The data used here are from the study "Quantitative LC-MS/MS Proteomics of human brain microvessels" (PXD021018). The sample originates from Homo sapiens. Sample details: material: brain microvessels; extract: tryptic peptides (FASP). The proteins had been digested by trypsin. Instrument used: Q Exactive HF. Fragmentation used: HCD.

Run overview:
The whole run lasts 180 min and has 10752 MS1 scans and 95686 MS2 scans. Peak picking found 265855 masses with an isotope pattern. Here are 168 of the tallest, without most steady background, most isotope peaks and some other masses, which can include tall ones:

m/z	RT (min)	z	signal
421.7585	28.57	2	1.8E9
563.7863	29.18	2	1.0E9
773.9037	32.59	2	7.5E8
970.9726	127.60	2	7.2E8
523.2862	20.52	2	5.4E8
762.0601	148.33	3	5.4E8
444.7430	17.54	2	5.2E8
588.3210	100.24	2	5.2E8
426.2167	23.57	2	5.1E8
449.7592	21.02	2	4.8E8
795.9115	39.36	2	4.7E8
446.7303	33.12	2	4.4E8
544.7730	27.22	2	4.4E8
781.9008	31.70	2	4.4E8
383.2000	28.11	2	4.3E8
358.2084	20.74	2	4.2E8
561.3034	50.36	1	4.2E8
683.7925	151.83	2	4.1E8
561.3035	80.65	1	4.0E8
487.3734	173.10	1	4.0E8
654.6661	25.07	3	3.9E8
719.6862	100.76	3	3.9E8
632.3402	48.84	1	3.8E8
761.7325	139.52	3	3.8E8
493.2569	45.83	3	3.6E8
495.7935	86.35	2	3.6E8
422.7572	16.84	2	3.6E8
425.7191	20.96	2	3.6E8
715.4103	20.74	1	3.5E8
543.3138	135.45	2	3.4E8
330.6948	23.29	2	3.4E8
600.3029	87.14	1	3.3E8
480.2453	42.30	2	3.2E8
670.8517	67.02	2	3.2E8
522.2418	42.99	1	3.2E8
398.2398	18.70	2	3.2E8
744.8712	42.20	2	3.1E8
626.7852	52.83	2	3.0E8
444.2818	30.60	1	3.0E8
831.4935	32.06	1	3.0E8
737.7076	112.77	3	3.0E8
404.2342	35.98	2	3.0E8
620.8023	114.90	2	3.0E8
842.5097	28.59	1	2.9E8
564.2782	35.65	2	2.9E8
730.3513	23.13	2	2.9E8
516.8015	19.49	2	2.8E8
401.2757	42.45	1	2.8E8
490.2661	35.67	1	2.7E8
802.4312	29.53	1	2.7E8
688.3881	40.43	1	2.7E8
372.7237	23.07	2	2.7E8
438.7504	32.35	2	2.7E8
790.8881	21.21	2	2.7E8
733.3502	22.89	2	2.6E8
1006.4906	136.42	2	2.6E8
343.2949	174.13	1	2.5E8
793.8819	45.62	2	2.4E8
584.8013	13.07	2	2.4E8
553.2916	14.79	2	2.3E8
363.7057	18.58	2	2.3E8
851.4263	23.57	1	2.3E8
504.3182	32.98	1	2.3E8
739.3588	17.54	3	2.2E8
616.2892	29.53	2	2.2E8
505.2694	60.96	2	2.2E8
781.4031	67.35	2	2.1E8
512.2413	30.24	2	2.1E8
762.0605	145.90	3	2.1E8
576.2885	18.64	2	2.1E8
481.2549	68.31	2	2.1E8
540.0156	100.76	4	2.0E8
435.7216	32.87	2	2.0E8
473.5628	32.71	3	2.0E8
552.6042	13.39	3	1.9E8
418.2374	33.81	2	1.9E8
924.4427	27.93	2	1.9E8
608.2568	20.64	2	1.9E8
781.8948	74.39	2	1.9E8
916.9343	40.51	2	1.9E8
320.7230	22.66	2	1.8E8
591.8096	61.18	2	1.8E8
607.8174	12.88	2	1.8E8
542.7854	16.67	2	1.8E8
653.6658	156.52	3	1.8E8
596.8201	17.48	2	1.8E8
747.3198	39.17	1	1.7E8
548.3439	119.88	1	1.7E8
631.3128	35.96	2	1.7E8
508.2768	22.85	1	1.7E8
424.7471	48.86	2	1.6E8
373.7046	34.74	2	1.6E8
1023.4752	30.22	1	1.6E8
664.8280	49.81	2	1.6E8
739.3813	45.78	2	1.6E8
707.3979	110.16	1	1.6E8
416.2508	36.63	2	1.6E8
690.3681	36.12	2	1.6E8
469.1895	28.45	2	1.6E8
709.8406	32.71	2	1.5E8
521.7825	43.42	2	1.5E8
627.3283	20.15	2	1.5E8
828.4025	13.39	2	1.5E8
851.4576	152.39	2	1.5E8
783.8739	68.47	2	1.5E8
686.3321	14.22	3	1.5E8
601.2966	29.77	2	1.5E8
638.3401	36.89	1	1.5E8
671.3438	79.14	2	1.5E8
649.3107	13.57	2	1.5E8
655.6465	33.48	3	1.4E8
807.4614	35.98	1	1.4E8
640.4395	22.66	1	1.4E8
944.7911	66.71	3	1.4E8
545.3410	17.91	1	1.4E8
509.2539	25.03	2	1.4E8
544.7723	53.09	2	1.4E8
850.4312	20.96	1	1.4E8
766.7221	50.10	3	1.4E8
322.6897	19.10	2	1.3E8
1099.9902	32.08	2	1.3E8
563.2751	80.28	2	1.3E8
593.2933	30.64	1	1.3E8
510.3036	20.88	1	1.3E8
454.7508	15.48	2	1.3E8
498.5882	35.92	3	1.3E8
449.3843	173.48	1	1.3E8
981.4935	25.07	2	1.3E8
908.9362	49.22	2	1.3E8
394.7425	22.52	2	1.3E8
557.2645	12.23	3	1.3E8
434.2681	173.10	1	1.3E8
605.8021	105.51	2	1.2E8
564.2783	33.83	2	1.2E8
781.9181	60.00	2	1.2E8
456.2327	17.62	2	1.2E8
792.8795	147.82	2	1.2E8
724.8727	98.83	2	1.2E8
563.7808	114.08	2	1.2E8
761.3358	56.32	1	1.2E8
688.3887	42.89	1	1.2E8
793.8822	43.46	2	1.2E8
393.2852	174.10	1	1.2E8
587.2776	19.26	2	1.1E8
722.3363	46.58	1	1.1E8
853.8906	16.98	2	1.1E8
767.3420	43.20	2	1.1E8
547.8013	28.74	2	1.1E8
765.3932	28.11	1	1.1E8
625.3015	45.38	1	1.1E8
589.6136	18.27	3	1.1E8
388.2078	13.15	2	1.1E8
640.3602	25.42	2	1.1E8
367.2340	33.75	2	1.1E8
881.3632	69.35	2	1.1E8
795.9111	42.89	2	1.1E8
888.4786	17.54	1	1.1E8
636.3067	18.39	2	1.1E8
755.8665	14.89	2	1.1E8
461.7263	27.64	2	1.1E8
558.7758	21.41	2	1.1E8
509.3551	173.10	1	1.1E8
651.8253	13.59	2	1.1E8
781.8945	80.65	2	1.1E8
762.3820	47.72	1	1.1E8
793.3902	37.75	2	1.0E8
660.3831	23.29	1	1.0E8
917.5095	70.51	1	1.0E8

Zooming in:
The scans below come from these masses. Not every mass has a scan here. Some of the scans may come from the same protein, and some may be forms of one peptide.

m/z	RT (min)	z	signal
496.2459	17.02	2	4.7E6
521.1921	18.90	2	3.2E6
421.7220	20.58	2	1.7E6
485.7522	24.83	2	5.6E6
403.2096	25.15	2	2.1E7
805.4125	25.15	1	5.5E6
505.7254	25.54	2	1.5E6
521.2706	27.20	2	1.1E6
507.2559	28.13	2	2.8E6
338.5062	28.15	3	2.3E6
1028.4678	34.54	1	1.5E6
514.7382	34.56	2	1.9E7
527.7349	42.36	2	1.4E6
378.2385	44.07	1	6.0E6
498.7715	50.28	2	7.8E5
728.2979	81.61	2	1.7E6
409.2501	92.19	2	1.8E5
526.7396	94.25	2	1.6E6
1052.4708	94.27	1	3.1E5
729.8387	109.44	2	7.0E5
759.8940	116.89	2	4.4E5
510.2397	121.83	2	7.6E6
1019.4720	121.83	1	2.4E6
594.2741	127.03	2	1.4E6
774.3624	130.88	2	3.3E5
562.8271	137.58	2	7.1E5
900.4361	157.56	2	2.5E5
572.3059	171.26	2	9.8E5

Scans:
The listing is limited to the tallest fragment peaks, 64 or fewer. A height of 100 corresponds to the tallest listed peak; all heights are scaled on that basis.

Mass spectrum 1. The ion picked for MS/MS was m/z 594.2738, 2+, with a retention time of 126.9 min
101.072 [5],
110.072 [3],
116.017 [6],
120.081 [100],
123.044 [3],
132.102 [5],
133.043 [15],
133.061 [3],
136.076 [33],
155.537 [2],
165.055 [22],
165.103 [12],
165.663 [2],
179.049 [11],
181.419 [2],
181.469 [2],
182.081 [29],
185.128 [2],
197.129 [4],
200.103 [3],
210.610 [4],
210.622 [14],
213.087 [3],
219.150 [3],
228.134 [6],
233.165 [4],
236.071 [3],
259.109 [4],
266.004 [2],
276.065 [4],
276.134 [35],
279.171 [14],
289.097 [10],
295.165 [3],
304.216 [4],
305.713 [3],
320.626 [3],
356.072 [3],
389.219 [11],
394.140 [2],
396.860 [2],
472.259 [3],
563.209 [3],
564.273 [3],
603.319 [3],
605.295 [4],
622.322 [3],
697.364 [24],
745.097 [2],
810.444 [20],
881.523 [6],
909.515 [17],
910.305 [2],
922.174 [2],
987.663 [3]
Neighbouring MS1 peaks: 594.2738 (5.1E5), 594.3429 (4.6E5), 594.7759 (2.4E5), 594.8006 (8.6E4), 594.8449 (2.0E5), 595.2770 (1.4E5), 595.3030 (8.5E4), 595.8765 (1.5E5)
Peak annotations:
m/z 182.081: y1+
m/z 295.165: y2+
m/z 276.134: b2+
m/z 389.219: b3+
m/z 605.295: b5+
m/z 259.109: b2-NH3+
m/z 472.259: b4-H2O+
m/z 276.065: internal DC(cam)
m/z 289.097: internal C(cam)Q
m/z 101.072: imm. Q
m/z 120.081: imm. F
m/z 133.043: imm. C(cam)
m/z 136.076: imm. Y
Putative peptide: FQLTDC(cam)QIY (0.98)

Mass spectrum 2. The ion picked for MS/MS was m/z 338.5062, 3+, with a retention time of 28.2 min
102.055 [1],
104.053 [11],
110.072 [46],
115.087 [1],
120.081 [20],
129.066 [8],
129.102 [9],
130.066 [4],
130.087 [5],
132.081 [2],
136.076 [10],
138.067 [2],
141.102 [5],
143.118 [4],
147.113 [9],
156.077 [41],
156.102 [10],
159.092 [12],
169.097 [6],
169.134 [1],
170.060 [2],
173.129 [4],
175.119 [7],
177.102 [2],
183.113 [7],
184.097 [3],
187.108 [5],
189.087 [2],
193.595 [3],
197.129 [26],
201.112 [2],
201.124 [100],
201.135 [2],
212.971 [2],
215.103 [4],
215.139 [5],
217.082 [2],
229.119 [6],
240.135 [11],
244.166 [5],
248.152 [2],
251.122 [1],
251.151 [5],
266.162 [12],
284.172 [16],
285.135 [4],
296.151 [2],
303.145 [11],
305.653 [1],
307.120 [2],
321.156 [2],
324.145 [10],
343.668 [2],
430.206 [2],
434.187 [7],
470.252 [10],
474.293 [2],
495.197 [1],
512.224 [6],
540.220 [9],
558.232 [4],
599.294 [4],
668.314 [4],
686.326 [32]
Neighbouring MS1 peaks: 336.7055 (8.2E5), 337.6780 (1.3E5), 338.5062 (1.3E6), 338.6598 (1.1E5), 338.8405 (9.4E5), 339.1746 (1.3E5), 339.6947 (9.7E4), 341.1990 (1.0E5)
Peak annotations:
m/z 147.113: y1+
m/z 284.172: y2+
m/z 470.252: y3+
m/z 599.294: y4+
m/z 686.326: y5+
m/z 343.668: y5++
m/z 215.103: b2+
m/z 129.102: y1-H2O+
m/z 130.087: y1-NH3+
m/z 266.162: y2-H2O+
m/z 668.314: y5-H2O+
m/z 187.108: a2+
m/z 540.220: internal SEWH
m/z 102.055: imm. E
m/z 110.072: imm. H
m/z 159.092: imm. W
Putative peptide: VDISEWHK (0.99)

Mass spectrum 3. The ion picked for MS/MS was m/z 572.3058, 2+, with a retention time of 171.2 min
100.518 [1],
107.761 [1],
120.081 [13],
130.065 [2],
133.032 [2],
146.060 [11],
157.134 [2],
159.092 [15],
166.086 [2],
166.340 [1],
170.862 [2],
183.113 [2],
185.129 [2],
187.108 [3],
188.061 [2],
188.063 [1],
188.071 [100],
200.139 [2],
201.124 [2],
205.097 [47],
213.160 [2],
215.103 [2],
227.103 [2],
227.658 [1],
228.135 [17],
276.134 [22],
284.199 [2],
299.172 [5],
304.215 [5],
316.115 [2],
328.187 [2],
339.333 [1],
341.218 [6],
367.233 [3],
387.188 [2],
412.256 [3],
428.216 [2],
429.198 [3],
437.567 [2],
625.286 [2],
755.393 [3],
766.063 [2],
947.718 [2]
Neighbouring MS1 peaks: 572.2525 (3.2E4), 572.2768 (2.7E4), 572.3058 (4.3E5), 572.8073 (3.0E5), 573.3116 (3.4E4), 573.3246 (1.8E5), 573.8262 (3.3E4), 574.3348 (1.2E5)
Peak annotations:
m/z 205.097: y1+
m/z 276.134: y2+
m/z 228.135: b2+
m/z 341.218: b3+
m/z 412.256: b4+
m/z 755.393: b7+
m/z 200.139: a2+
m/z 284.199: internal VLA
m/z 299.172: internal NLA
m/z 316.115: internal AED
m/z 328.187: internal DVL
m/z 428.216: internal NLAE
m/z 429.198: internal LAED
m/z 159.092: imm. W
Putative peptide: INLAEDVLAW (0.99)

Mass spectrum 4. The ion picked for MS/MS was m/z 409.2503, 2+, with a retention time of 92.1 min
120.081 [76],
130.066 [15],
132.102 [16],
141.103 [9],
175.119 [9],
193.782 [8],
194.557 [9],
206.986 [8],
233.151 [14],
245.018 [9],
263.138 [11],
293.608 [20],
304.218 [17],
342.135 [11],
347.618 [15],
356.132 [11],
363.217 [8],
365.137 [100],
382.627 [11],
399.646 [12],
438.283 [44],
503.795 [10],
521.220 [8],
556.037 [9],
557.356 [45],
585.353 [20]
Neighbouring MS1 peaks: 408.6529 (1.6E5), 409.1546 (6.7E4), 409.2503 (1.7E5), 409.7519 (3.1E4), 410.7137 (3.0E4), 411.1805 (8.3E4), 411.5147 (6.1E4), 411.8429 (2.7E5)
Peak annotations:
m/z 132.102: y1+
m/z 233.151: y2+
m/z 438.283: b4+
m/z 585.353: b5+
m/z 557.356: a5+
m/z 120.081: imm. F
Putative peptide: RLPAFTL (0.85)

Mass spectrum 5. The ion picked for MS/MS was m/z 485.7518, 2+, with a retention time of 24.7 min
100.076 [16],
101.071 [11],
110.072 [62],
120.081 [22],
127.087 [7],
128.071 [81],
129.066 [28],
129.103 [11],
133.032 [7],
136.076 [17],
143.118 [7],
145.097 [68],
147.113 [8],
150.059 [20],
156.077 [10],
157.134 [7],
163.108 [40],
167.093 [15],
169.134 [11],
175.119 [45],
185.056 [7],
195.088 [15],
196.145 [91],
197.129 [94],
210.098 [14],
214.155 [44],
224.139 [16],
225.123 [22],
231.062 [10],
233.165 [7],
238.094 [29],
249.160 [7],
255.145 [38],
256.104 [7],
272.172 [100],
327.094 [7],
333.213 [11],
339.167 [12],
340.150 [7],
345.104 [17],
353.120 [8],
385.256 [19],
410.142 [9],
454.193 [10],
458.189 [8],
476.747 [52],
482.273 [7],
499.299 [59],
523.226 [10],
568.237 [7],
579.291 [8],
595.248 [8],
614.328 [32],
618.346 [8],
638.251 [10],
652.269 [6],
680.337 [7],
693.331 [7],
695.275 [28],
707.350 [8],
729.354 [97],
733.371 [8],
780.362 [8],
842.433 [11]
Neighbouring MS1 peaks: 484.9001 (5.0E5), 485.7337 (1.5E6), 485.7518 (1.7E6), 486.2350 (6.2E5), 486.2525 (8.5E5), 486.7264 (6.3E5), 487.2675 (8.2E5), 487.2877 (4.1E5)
Peak annotations:
m/z 175.119: y1+
m/z 272.172: y2+
m/z 385.256: y3+
m/z 499.299: y4+
m/z 614.328: y5+
m/z 729.354: y6+
m/z 842.433: y7+
m/z 255.145: y2-NH3+
m/z 482.273: y4-NH3+
m/z 224.139: b2-H2O+
m/z 225.123: b2-NH3+
m/z 339.167: b3-H2O+
m/z 340.150: b3-NH3+
m/z 454.193: b4-H2O+
m/z 568.237: b5-H2O+
m/z 101.071: a1+
m/z 214.155: a2+
m/z 476.747: prec-H2O++
m/z 345.104: internal DDN
m/z 458.189: internal IDDN
Putative peptide: QIDDNIPR (0.99)

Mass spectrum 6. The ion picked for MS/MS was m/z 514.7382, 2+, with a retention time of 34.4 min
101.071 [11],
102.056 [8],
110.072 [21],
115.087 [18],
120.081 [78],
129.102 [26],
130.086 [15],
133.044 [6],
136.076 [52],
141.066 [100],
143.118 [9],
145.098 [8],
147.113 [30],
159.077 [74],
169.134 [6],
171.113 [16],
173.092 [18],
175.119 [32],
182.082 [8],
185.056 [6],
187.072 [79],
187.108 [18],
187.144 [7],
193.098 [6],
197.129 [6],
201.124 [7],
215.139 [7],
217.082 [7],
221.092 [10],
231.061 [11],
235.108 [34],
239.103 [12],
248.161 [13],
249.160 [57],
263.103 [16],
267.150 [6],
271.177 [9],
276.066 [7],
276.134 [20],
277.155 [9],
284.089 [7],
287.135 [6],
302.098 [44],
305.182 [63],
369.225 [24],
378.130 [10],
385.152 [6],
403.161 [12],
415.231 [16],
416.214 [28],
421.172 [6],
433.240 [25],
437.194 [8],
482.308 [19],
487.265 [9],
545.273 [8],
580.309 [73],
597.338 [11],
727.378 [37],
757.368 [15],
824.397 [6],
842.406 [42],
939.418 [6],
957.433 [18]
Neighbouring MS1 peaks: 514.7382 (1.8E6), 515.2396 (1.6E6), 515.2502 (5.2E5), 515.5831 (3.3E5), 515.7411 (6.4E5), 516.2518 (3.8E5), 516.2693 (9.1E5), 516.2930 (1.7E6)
Peak annotations:
m/z 147.113: y1+
m/z 248.161: y2+
m/z 305.182: y3+
m/z 433.240: y4+
m/z 580.309: y5+
m/z 727.378: y6+
m/z 842.406: y7+
m/z 957.433: y8+
m/z 187.072: b2+
m/z 302.098: b3+
m/z 129.102: y1-H2O+
m/z 130.086: y1-NH3+
m/z 415.231: y4-H2O+
m/z 416.214: y4-NH3+
m/z 824.397: y7-H2O+
m/z 939.418: y8-H2O+
m/z 284.089: b3-H2O+
m/z 159.077: a2+
m/z 231.061: internal DD
m/z 235.108: internal DF-CO
m/z 263.103: internal DF
m/z 276.134: internal FQ
m/z 287.135: internal QGT
m/z 378.130: internal DDF
m/z 101.071: imm. Q
m/z 120.081: imm. F
Putative peptide: ADDFFQGTK (0.99)

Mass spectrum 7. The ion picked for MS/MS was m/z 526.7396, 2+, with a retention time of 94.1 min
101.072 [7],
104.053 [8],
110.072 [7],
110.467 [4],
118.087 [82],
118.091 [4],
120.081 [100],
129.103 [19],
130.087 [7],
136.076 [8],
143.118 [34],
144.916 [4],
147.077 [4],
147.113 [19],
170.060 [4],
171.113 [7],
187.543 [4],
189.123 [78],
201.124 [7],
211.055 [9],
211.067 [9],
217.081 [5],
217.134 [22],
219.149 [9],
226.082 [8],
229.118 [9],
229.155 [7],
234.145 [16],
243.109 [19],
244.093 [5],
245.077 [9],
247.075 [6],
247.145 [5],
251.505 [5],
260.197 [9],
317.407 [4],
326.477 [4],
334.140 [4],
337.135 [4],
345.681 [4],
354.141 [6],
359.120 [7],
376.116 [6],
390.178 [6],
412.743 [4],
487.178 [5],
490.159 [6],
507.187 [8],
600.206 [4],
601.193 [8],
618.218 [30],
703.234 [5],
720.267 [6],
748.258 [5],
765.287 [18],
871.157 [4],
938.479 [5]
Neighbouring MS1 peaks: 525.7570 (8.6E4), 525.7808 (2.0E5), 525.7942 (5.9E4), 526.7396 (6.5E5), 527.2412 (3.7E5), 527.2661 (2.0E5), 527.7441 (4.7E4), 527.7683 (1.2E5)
Peak annotations:
m/z 118.087: y1+
m/z 189.123: y2+
m/z 247.075: b2+
m/z 376.116: b3+
m/z 490.159: b4+
m/z 618.218: b5+
m/z 765.287: b6+
m/z 171.113: y2-H2O+
m/z 600.206: b5-H2O+
m/z 601.193: b5-NH3+
m/z 748.258: b6-NH3+
m/z 217.081: internal DE-CO
m/z 219.149: internal FV-CO
m/z 226.082: internal EN-H2O
m/z 243.109: internal NQ
m/z 244.093: internal EN
m/z 245.077: internal DE
m/z 247.145: internal FV
m/z 359.120: internal DEN
m/z 390.178: internal NQF
m/z 487.178: internal DENQ
m/z 101.072: imm. Q
m/z 104.053: imm. M
m/z 120.081: imm. F
Putative peptide: MDENQFVAV (0.99)

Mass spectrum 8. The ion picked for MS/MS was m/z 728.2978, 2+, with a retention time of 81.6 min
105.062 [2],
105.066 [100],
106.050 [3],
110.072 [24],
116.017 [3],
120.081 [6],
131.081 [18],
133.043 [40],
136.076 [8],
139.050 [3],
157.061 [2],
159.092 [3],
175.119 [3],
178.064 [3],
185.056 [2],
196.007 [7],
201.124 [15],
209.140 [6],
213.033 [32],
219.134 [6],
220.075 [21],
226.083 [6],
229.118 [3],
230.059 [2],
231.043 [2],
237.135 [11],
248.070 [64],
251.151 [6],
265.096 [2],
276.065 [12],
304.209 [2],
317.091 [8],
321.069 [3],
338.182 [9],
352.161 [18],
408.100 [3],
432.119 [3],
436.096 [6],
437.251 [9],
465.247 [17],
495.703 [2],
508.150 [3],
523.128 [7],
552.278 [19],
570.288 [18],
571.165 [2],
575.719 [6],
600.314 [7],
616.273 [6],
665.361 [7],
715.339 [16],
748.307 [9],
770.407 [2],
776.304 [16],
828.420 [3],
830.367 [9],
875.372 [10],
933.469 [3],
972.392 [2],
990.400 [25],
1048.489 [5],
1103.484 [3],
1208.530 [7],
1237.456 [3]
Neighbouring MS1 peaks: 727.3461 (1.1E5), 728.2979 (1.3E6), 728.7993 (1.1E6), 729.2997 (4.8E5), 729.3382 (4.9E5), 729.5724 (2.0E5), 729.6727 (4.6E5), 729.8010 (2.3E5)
Peak annotations:
m/z 106.050: y1+
m/z 219.134: y2+
m/z 570.288: y5+
m/z 770.407: y7+
m/z 933.469: y8+
m/z 1048.489: y9+
m/z 1208.530: y10+
m/z 248.070: b2+
m/z 408.100: b3+
m/z 523.128: b4+
m/z 1237.456: b10+
m/z 201.124: y2-H2O+
m/z 552.278: y5-H2O+
m/z 665.361: y6-H2O+
m/z 230.059: b2-H2O+
m/z 220.075: a2+
m/z 338.182: internal SLH
m/z 352.161: internal HVD
m/z 436.096: internal C(cam)C(cam)D
m/z 437.251: internal SLHV
m/z 465.247: internal LHVD
m/z 110.072: imm. H
m/z 133.043: imm. C(cam)
m/z 136.076: imm. Y
Putative peptide: SC(cam)C(cam)DYSLHVDIS (0.99)

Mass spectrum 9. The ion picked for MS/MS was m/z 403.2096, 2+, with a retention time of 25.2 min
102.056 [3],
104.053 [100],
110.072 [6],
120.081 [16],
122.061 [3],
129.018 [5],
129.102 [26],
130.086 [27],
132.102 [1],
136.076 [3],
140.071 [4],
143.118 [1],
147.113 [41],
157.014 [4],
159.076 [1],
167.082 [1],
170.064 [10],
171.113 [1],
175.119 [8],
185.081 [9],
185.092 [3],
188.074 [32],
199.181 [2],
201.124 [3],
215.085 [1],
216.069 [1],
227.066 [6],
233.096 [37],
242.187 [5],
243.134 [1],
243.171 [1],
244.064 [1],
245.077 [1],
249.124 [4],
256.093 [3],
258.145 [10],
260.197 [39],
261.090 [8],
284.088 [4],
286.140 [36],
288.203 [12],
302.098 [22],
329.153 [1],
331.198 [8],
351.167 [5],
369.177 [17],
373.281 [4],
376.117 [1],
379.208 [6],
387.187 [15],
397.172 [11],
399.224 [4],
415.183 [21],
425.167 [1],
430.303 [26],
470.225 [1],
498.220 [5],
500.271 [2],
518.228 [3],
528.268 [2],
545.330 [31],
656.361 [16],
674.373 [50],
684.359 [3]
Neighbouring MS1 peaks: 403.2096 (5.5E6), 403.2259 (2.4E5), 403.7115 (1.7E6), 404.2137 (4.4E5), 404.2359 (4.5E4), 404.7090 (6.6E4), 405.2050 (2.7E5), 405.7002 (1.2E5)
Peak annotations:
m/z 147.113: y1+
m/z 260.197: y2+
m/z 373.281: y3+
m/z 430.303: y4+
m/z 545.330: y5+
m/z 674.373: y6+
m/z 261.090: b2+
m/z 376.117: b3+
m/z 129.102: y1-H2O+
m/z 130.086: y1-NH3+
m/z 242.187: y2-H2O+
m/z 243.171: y2-NH3+
m/z 656.361: y6-H2O+
m/z 233.096: a2+
m/z 143.118: internal GL-CO
m/z 171.113: internal GL
m/z 227.066: internal ED-H2O
m/z 245.077: internal ED
m/z 284.088: internal EDG-H2O
m/z 286.140: internal DGL
m/z 302.098: internal EDG
m/z 399.224: internal DGLI
m/z 415.183: internal EDGL
m/z 102.056: imm. E
m/z 104.053: imm. M
Putative peptide: MEDGLIK (0.99)

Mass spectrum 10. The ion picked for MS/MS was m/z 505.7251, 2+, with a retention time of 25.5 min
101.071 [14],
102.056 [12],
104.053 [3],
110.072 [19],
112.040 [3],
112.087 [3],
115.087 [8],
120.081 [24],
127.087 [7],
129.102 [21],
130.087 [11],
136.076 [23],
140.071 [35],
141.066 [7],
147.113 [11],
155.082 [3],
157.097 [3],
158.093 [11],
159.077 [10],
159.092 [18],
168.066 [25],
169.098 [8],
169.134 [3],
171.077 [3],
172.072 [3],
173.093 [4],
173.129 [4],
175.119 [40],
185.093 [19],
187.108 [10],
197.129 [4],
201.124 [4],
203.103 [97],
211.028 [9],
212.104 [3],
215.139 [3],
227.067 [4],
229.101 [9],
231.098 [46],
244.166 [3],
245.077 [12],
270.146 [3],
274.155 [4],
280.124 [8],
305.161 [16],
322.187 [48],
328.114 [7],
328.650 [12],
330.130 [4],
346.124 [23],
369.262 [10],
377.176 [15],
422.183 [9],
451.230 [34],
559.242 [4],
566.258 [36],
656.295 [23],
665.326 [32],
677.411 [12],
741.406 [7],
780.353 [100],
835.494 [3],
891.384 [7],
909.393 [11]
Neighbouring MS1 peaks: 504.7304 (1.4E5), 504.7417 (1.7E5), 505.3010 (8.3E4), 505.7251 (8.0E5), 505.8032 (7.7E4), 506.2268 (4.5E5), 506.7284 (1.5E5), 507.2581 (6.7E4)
Peak annotations:
m/z 175.119: y1+
m/z 322.187: y2+
m/z 451.230: y3+
m/z 566.258: y4+
m/z 665.326: y5+
m/z 780.353: y6+
m/z 909.393: y7+
m/z 231.098: b2+
m/z 346.124: b3+
m/z 158.093: y1-NH3+
m/z 305.161: y2-NH3+
m/z 891.384: y7-H2O+
m/z 328.114: b3-H2O+
m/z 203.103: a2+
m/z 227.067: internal ED-H2O
m/z 245.077: internal ED
m/z 330.130: internal DVD
m/z 102.056: imm. E
m/z 112.087: imm. R-NH3
m/z 120.081: imm. F
Putative peptide: TEDVDEFR (0.99)

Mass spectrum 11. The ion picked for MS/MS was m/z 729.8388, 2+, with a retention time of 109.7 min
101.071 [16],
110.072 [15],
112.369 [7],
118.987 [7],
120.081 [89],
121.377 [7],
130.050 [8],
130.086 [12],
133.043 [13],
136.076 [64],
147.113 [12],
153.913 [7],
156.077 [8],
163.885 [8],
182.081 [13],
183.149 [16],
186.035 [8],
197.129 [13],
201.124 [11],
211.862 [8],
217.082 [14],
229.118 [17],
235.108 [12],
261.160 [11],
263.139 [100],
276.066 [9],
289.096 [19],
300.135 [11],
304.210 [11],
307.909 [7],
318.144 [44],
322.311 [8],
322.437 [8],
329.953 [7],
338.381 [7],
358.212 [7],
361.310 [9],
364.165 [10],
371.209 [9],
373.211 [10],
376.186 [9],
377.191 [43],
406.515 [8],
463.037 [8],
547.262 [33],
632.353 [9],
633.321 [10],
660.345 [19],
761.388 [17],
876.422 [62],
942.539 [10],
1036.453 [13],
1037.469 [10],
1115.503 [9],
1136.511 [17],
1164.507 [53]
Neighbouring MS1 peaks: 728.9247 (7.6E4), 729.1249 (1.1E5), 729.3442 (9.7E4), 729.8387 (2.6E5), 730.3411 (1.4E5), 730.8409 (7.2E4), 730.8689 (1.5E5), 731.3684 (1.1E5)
Relative to scan 1, this peptide measures about 271.13 Da heavier. Shared peaks include that scan's y1+. Moved by the same mass: scan 1's b2+ to 547.262 (b4+ here), b3+ to 660.345 (b5+ here), b5+ to 876.422 (b7+ here).
Peak annotations:
m/z 182.081: y1+
m/z 547.262: b4+
m/z 660.345: b5+
m/z 761.388: b6+
m/z 876.422: b7+
m/z 1036.453: b8+
m/z 1164.507: b9+
m/z 632.353: a5+
m/z 1136.511: a9+
m/z 101.071: imm. Q
m/z 120.081: imm. F
m/z 133.043: imm. C(cam)
m/z 136.076: imm. Y
Putative peptide: DRFQLTDC(cam)QIY (0.99)

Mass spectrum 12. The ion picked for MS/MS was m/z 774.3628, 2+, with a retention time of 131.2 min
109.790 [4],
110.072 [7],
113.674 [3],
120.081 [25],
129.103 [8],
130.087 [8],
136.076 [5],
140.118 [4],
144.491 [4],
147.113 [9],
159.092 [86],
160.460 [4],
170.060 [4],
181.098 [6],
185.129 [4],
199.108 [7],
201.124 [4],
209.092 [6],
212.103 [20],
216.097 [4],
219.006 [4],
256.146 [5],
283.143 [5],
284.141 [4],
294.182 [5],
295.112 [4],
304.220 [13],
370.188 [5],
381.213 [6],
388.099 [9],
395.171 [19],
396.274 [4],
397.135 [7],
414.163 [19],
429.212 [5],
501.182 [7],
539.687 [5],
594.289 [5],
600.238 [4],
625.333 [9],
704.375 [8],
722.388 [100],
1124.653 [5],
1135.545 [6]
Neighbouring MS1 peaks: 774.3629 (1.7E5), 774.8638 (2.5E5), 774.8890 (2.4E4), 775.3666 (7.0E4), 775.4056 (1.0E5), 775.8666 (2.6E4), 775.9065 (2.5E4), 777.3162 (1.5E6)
Peak annotations:
m/z 147.113: y1+
m/z 294.182: y2+
m/z 381.213: y3+
m/z 625.333: y5+
m/z 722.388: y6+
m/z 1135.545: y10+
m/z 129.103: y1-H2O+
m/z 130.087: y1-NH3+
m/z 704.375: y6-H2O+
m/z 209.092: b2-H2O+
m/z 395.171: b3-H2O+
m/z 199.108: a2+
m/z 212.103: internal PN
m/z 256.146: internal PW-CO
m/z 284.141: internal PW
m/z 414.163: internal PNSD
m/z 429.212: internal PPFS
m/z 120.081: imm. F
m/z 159.092: imm. W
Putative peptide: EPWPNSDPPFSFK (0.99)

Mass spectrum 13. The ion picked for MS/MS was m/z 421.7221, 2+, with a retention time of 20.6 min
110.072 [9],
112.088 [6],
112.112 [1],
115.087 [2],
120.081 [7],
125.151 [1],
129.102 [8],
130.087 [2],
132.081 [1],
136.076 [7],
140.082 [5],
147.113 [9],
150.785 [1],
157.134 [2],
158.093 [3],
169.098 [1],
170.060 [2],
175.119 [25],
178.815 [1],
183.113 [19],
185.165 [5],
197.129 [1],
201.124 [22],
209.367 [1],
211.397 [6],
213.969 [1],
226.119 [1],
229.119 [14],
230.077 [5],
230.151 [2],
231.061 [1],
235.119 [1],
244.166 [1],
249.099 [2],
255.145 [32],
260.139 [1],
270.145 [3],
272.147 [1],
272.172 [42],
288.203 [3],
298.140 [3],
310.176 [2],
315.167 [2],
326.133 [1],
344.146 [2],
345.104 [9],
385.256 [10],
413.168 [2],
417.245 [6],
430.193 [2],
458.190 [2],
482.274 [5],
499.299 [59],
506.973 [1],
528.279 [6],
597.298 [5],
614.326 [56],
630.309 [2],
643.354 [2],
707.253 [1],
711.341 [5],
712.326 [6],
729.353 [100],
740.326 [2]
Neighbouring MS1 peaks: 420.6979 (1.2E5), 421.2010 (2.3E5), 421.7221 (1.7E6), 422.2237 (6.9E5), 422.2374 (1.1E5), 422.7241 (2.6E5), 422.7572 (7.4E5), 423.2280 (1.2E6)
Compared with scan 5, this peptide measures about 128.06 Da lighter. Recurring here: scan 5's y1+, y2+, y3+, y4+, y5+ and y6+.
Peak annotations:
m/z 175.119: y1+
m/z 272.172: y2+
m/z 385.256: y3+
m/z 499.299: y4+
m/z 614.326: y5+
m/z 729.353: y6+
m/z 229.119: b2+
m/z 344.146: b3+
m/z 458.190: b4+
m/z 158.093: y1-NH3+
m/z 255.145: y2-NH3+
m/z 482.274: y4-NH3+
m/z 597.298: y5-NH3+
m/z 711.341: y6-H2O+
m/z 712.326: y6-NH3+
m/z 326.133: b3-H2O+
m/z 201.124: a2+
m/z 430.193: a4+
m/z 230.077: internal DN
m/z 231.061: internal DD
m/z 345.104: internal DDN
m/z 112.088: imm. R-NH3
Putative peptide: IDDNIPR (0.99)

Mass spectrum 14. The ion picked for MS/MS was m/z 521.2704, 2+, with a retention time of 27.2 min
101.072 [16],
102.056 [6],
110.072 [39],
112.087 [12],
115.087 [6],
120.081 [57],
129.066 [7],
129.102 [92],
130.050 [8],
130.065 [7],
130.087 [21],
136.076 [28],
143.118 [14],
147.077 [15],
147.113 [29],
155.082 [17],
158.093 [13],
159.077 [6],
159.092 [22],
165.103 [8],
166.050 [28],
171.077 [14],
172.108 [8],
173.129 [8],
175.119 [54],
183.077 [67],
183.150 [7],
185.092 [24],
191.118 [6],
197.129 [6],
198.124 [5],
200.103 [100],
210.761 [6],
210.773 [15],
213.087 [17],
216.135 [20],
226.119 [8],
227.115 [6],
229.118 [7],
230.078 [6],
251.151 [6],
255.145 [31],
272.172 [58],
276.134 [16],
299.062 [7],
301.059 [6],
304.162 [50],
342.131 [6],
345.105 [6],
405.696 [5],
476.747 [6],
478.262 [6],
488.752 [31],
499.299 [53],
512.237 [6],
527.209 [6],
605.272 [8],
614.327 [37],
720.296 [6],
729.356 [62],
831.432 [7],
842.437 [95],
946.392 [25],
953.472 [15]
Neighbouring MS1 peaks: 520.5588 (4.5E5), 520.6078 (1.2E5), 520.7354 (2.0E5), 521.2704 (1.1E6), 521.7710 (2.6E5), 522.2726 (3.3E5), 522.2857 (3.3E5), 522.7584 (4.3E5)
Compared with scan 5, this peptide measures about 71.04 Da heavier. Shared peaks include that scan's y1+, y2+, y4+, y5+, y6+ and y7+.
Peak annotations:
m/z 175.119: y1+
m/z 272.172: y2+
m/z 499.299: y4+
m/z 614.327: y5+
m/z 729.356: y6+
m/z 842.437: y7+
m/z 200.103: b2+
m/z 158.093: y1-NH3+
m/z 255.145: y2-NH3+
m/z 953.472: y8-NH3+
m/z 476.747: y8-H2O++
m/z 183.077: b2-NH3+
m/z 172.108: a2+
m/z 229.118: internal ID
m/z 230.078: internal DN
m/z 345.105: internal DDN
m/z 101.072: imm. Q
m/z 112.087: imm. R-NH3
Putative peptide: AQIDDNIPR (0.99)

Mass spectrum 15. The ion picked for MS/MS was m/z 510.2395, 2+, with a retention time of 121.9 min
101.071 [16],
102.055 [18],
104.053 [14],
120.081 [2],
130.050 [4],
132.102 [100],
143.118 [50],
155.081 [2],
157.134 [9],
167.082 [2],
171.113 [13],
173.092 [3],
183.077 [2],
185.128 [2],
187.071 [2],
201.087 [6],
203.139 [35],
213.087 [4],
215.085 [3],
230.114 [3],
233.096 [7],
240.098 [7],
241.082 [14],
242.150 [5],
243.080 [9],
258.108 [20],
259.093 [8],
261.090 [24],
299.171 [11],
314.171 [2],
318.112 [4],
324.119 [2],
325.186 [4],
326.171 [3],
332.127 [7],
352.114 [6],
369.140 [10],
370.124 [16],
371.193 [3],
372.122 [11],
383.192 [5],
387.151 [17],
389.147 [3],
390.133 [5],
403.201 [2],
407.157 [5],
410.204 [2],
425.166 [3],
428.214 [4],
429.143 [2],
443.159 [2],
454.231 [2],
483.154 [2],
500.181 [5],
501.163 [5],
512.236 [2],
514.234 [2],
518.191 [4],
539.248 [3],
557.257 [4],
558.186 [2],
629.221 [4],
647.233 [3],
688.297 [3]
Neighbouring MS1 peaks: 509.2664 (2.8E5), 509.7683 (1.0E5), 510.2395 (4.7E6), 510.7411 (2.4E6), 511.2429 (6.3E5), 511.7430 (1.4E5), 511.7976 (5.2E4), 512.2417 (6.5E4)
Peak annotations:
m/z 132.102: y1+
m/z 203.139: y2+
m/z 171.113: b2+
m/z 299.171: b3+
m/z 428.214: b4+
m/z 557.257: b5+
m/z 688.297: b6+
m/z 185.128: y2-H2O+
m/z 314.171: y3-H2O+
m/z 410.204: b4-H2O+
m/z 539.248: b5-H2O+
m/z 143.118: a2+
m/z 173.092: internal EA-CO
m/z 183.077: internal EA-H2O
m/z 201.087: internal EA
m/z 230.114: internal QE-CO
m/z 233.096: internal EM-CO
m/z 240.098: internal QE-H2O
m/z 241.082: internal EE-H2O
m/z 242.150: internal IQ
m/z 243.080: internal EM-H2O
m/z 258.108: internal QE
m/z 259.093: internal EE
m/z 261.090: internal EM
m/z 332.127: internal MEA
m/z 369.140: internal QEE-H2O
m/z 371.193: internal IQE
m/z 372.122: internal EEM-H2O
m/z 387.151: internal QEE
m/z 390.133: internal EEM
m/z 518.191: internal QEEM
m/z 101.071: imm. Q
m/z 102.055: imm. E
m/z 104.053: imm. M
Putative peptide: GIQEEMEAL (0.99)

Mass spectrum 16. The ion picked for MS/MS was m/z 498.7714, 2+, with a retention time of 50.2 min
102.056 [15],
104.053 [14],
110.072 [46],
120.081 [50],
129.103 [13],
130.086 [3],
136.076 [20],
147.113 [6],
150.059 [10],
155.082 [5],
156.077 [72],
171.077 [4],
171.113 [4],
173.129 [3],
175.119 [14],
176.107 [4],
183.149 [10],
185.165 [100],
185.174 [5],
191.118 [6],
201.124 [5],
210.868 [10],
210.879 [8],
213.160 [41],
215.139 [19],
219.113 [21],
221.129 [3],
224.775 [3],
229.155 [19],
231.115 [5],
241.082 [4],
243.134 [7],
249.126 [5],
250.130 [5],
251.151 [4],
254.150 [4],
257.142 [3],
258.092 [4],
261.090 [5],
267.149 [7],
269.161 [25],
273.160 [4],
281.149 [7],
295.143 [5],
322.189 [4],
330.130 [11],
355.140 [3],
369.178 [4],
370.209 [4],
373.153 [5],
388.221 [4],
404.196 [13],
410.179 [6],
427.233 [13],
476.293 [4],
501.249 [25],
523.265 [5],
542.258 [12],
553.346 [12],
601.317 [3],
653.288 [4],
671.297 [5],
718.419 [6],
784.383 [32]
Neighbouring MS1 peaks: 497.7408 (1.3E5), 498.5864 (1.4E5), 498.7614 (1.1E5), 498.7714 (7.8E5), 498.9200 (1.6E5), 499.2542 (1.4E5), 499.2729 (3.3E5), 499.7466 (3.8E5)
Peak annotations:
m/z 156.077: y1+
m/z 269.161: y2+
m/z 370.209: y3+
m/z 427.233: y4+
m/z 542.258: y5+
m/z 671.297: y6+
m/z 784.383: y7+
m/z 213.160: b2+
m/z 251.151: y2-H2O+
m/z 653.288: y6-H2O+
m/z 185.165: a2+
m/z 215.139: internal TL
m/z 243.134: internal LE
m/z 102.056: imm. E
m/z 110.072: imm. H
Putative peptide: IVLEDGTLH (0.99)

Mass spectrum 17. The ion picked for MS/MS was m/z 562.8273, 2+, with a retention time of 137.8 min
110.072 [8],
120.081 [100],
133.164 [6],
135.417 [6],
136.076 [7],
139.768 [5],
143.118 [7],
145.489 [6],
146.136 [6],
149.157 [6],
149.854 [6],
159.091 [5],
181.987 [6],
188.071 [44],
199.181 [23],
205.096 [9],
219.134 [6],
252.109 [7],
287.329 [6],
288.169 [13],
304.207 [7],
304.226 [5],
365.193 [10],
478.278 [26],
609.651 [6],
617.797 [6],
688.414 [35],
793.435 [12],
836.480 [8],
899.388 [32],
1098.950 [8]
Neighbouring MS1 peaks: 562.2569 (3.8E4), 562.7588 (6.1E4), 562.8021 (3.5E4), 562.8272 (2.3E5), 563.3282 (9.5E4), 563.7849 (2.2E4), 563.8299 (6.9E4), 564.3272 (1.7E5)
Peak annotations:
m/z 219.134: y2+
m/z 252.109: b2+
m/z 365.193: b3+
m/z 478.278: b4+
m/z 288.169: b5++
m/z 688.414: b6+
m/z 110.072: imm. H
m/z 120.081: imm. F
Putative peptide: HNIIPIFAVT (0.99)

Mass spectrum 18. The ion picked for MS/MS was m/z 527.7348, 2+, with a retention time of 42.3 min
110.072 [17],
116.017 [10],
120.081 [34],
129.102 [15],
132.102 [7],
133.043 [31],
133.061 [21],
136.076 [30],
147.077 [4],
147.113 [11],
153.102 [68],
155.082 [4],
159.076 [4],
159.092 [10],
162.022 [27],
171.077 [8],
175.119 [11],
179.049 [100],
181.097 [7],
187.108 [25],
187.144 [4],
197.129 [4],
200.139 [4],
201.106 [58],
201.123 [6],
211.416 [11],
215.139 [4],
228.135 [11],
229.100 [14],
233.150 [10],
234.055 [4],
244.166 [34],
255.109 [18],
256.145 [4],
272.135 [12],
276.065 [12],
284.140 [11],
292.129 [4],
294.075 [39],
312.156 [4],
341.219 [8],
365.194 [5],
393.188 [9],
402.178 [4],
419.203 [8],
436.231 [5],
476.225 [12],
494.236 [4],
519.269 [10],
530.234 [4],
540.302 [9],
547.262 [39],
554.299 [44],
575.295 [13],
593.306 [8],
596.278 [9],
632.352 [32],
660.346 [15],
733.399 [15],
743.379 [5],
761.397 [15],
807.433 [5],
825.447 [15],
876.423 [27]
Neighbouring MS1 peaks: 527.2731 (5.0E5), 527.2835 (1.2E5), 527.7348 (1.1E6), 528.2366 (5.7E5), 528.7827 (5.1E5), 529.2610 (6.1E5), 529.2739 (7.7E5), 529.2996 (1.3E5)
Compared with scan 11, this peptide measures about 404.21 Da lighter. Shared peaks include scan 11's b4+, b5+, b6+ and b7+.
Peak annotations:
m/z 179.049: y1+
m/z 294.075: y2+
m/z 272.135: b2+
m/z 419.203: b3+
m/z 547.262: b4+
m/z 660.346: b5+
m/z 761.397: b6+
m/z 876.423: b7+
m/z 276.065: y2-H2O+
m/z 255.109: b2-NH3+
m/z 402.178: b3-NH3+
m/z 530.234: b4-NH3+
m/z 743.379: b6-H2O+
m/z 519.269: a4+
m/z 632.352: a5+
m/z 733.399: a6+
m/z 120.081: imm. F
m/z 133.043: imm. C(cam)
Putative peptide: DRFQLTDC(cam) (0.99)

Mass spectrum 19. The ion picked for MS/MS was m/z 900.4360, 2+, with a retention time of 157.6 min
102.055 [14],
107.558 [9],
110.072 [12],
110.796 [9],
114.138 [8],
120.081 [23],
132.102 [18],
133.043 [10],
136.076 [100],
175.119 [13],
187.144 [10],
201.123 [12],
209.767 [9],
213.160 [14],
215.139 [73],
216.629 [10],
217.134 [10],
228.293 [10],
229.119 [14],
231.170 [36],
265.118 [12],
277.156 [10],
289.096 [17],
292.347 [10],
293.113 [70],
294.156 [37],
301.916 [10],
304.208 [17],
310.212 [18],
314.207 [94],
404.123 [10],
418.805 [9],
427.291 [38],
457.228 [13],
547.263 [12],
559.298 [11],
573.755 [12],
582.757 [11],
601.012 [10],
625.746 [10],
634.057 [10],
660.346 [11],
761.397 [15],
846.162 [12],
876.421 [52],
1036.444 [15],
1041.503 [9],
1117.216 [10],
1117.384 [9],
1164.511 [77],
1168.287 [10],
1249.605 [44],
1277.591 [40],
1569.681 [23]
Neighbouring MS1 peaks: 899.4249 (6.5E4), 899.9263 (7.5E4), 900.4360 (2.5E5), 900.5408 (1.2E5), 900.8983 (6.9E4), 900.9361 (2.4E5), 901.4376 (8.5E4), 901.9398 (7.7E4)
Compared with scan 11, this peptide measures about 341.19 Da heavier. Shared peaks include that scan's b4+, b5+, b6+, b7+, b8+ and b9+.
Peak annotations:
m/z 132.102: y1+
m/z 231.170: y2+
m/z 547.263: b4+
m/z 660.346: b5+
m/z 761.397: b6+
m/z 876.421: b7+
m/z 1036.444: b8+
m/z 1164.511: b9+
m/z 582.757: b9++
m/z 1277.591: b10+
m/z 213.160: y2-H2O+
m/z 573.755: b9-H2O++
m/z 1249.605: a10+
m/z 404.123: internal DC(cam)Q
m/z 102.055: imm. E
m/z 120.081: imm. F
m/z 133.043: imm. C(cam)
m/z 136.076: imm. Y
Putative peptide: DRFQLTDC(cam)QIYEVL (0.99)

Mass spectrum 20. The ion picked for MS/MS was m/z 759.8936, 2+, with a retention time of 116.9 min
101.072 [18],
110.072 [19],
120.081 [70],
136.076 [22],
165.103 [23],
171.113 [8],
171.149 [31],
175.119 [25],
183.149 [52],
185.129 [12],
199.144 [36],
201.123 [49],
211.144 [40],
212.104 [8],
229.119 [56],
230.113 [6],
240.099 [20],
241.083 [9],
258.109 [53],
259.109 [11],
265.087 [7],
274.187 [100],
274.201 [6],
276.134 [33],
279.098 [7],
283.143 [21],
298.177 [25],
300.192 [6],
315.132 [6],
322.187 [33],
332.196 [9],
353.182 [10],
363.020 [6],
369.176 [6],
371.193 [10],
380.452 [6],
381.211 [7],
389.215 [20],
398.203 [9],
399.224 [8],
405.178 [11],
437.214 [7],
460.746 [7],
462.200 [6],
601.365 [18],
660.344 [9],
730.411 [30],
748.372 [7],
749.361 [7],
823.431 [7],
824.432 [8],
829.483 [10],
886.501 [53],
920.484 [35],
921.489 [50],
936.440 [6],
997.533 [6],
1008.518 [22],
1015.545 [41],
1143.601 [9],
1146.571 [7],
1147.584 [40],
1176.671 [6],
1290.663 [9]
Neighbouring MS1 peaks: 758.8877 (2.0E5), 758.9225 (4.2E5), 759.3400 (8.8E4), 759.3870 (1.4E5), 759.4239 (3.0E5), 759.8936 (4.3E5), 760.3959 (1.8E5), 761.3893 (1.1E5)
Peak annotations:
m/z 175.119: y1+
m/z 274.187: y2+
m/z 389.215: y3+
m/z 601.365: y5+
m/z 730.411: y6+
m/z 829.483: y7+
m/z 886.501: y8+
m/z 1015.545: y9+
m/z 1143.601: y10+
m/z 1290.663: y11+
m/z 229.119: b2+
m/z 997.533: y9-H2O+
m/z 201.123: a2+
m/z 315.132: internal QEG
m/z 399.224: internal GVEL
m/z 405.178: internal EFQ
m/z 462.200: internal FQEG
m/z 101.072: imm. Q
m/z 120.081: imm. F
Putative peptide: VEFQEGVELVDVR (0.99)

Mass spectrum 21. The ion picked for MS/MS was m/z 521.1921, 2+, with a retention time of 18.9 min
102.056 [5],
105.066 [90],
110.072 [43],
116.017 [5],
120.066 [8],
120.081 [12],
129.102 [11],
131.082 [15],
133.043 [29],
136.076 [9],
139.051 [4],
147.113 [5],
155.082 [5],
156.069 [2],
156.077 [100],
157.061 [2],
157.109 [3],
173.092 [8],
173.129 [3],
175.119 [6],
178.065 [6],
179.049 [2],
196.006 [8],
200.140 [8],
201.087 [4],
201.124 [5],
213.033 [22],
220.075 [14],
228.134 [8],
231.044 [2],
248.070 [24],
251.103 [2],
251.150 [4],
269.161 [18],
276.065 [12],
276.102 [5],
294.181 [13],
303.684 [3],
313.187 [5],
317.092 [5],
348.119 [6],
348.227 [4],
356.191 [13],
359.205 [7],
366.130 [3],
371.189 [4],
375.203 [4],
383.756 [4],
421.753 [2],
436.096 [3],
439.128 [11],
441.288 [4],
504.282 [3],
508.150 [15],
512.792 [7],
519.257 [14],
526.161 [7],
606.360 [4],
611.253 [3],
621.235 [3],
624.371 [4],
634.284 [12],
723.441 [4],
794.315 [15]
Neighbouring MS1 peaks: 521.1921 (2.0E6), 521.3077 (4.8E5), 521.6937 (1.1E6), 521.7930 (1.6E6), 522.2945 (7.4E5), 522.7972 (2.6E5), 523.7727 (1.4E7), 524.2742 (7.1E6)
Compared with scan 8, the neutral mass is about 414.21 Da lighter. The peaks in common include that scan's b2+. Shifted by that mass: scan 8's y5+ to 156.077 (y1+ here), y7+ to 356.191 (y3+ here), y8+ to 519.257 (y4+ here), y9+ to 634.284 (y5+ here), y10+ to 794.315 (y6+ here).
Peak annotations:
m/z 156.077: y1+
m/z 269.161: y2+
m/z 356.191: y3+
m/z 519.257: y4+
m/z 634.284: y5+
m/z 794.315: y6+
m/z 248.070: b2+
m/z 251.150: y2-H2O+
m/z 220.075: a2+
m/z 348.119: internal DYS-H2O
m/z 366.130: internal DYS
m/z 436.096: internal C(cam)C(cam)D
m/z 439.128: internal C(cam)DY
m/z 526.161: internal C(cam)DYS
m/z 110.072: imm. H
m/z 133.043: imm. C(cam)
m/z 136.076: imm. Y
Putative peptide: SC(cam)C(cam)DYSLH (0.99)

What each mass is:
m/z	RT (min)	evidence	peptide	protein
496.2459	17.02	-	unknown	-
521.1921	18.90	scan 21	SC(cam)C(cam)DYSLH	DPYSL2 (or a close relative)
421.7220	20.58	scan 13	IDDNIPR	DPYSL2
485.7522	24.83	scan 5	QIDDNIPR	DPYSL2
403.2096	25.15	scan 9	MEDGLIK	DPYSL2 (or a close relative)
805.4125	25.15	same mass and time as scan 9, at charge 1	MEDGLIK	DPYSL2 (or a close relative)
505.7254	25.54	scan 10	TEDVDEFR	ITGB4
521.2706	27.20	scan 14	AQIDDNIPR	DPYSL2
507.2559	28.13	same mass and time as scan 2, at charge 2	VDISEWHK	DPYSL2
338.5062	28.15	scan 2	VDISEWHK	DPYSL2
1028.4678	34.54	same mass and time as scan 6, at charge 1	ADDFFQGTK	DPYSL2
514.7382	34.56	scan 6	ADDFFQGTK	DPYSL2
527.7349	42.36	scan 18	DRFQLTDC(cam)	DPYSL2
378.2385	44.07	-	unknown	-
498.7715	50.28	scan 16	IVLEDGTLH	DPYSL2
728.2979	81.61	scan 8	SC(cam)C(cam)DYSLHVDIS	DPYSL2
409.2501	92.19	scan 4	RLPAFTL	NCLN
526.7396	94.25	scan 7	MDENQFVAV	DPYSL2 (or a close relative)
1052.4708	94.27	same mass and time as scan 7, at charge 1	MDENQFVAV	DPYSL2 (or a close relative)
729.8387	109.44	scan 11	DRFQLTDC(cam)QIY	DPYSL2
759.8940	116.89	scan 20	VEFQEGVELVDVR	ITGB4
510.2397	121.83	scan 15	GIQEEMEAL	DPYSL2
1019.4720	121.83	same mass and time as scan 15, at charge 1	GIQEEMEAL	DPYSL2
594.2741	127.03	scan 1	FQLTDC(cam)QIY	DPYSL2
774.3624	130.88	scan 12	EPWPNSDPPFSFK	ITGB4
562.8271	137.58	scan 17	HNIIPIFAVT	ITGB4
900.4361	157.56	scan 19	DRFQLTDC(cam)QIYEVL	DPYSL2
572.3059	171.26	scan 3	INLAEDVLAW	NCLN

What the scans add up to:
- Scans 1, 2, 5, 6, 7, 8, 9, 11, 13, 14, 15, 16, 18, 19 and 21: 15 peptides of Dihydropyrimidinase-related protein 2 (DPYSL2, Q16555). These scans cover residues 37-43, 86-94, 131-155, 172-185, 375-383, 452-460 and 544-552 of its 572 residues. 3 of the peptides could also come from a close relative.
- Scans 3 and 4: 2 peptides of BOS complex subunit NCLN (NCLN, Q969V3). These scans cover residues 361-370 and 379-385 of its 563 residues.
- Scans 10, 12, 17 and 20: 4 peptides of Integrin beta-4 (ITGB4, P16144). These scans cover residues 192-204, 210-217, 317-326 and 933-945 of its 1822 residues.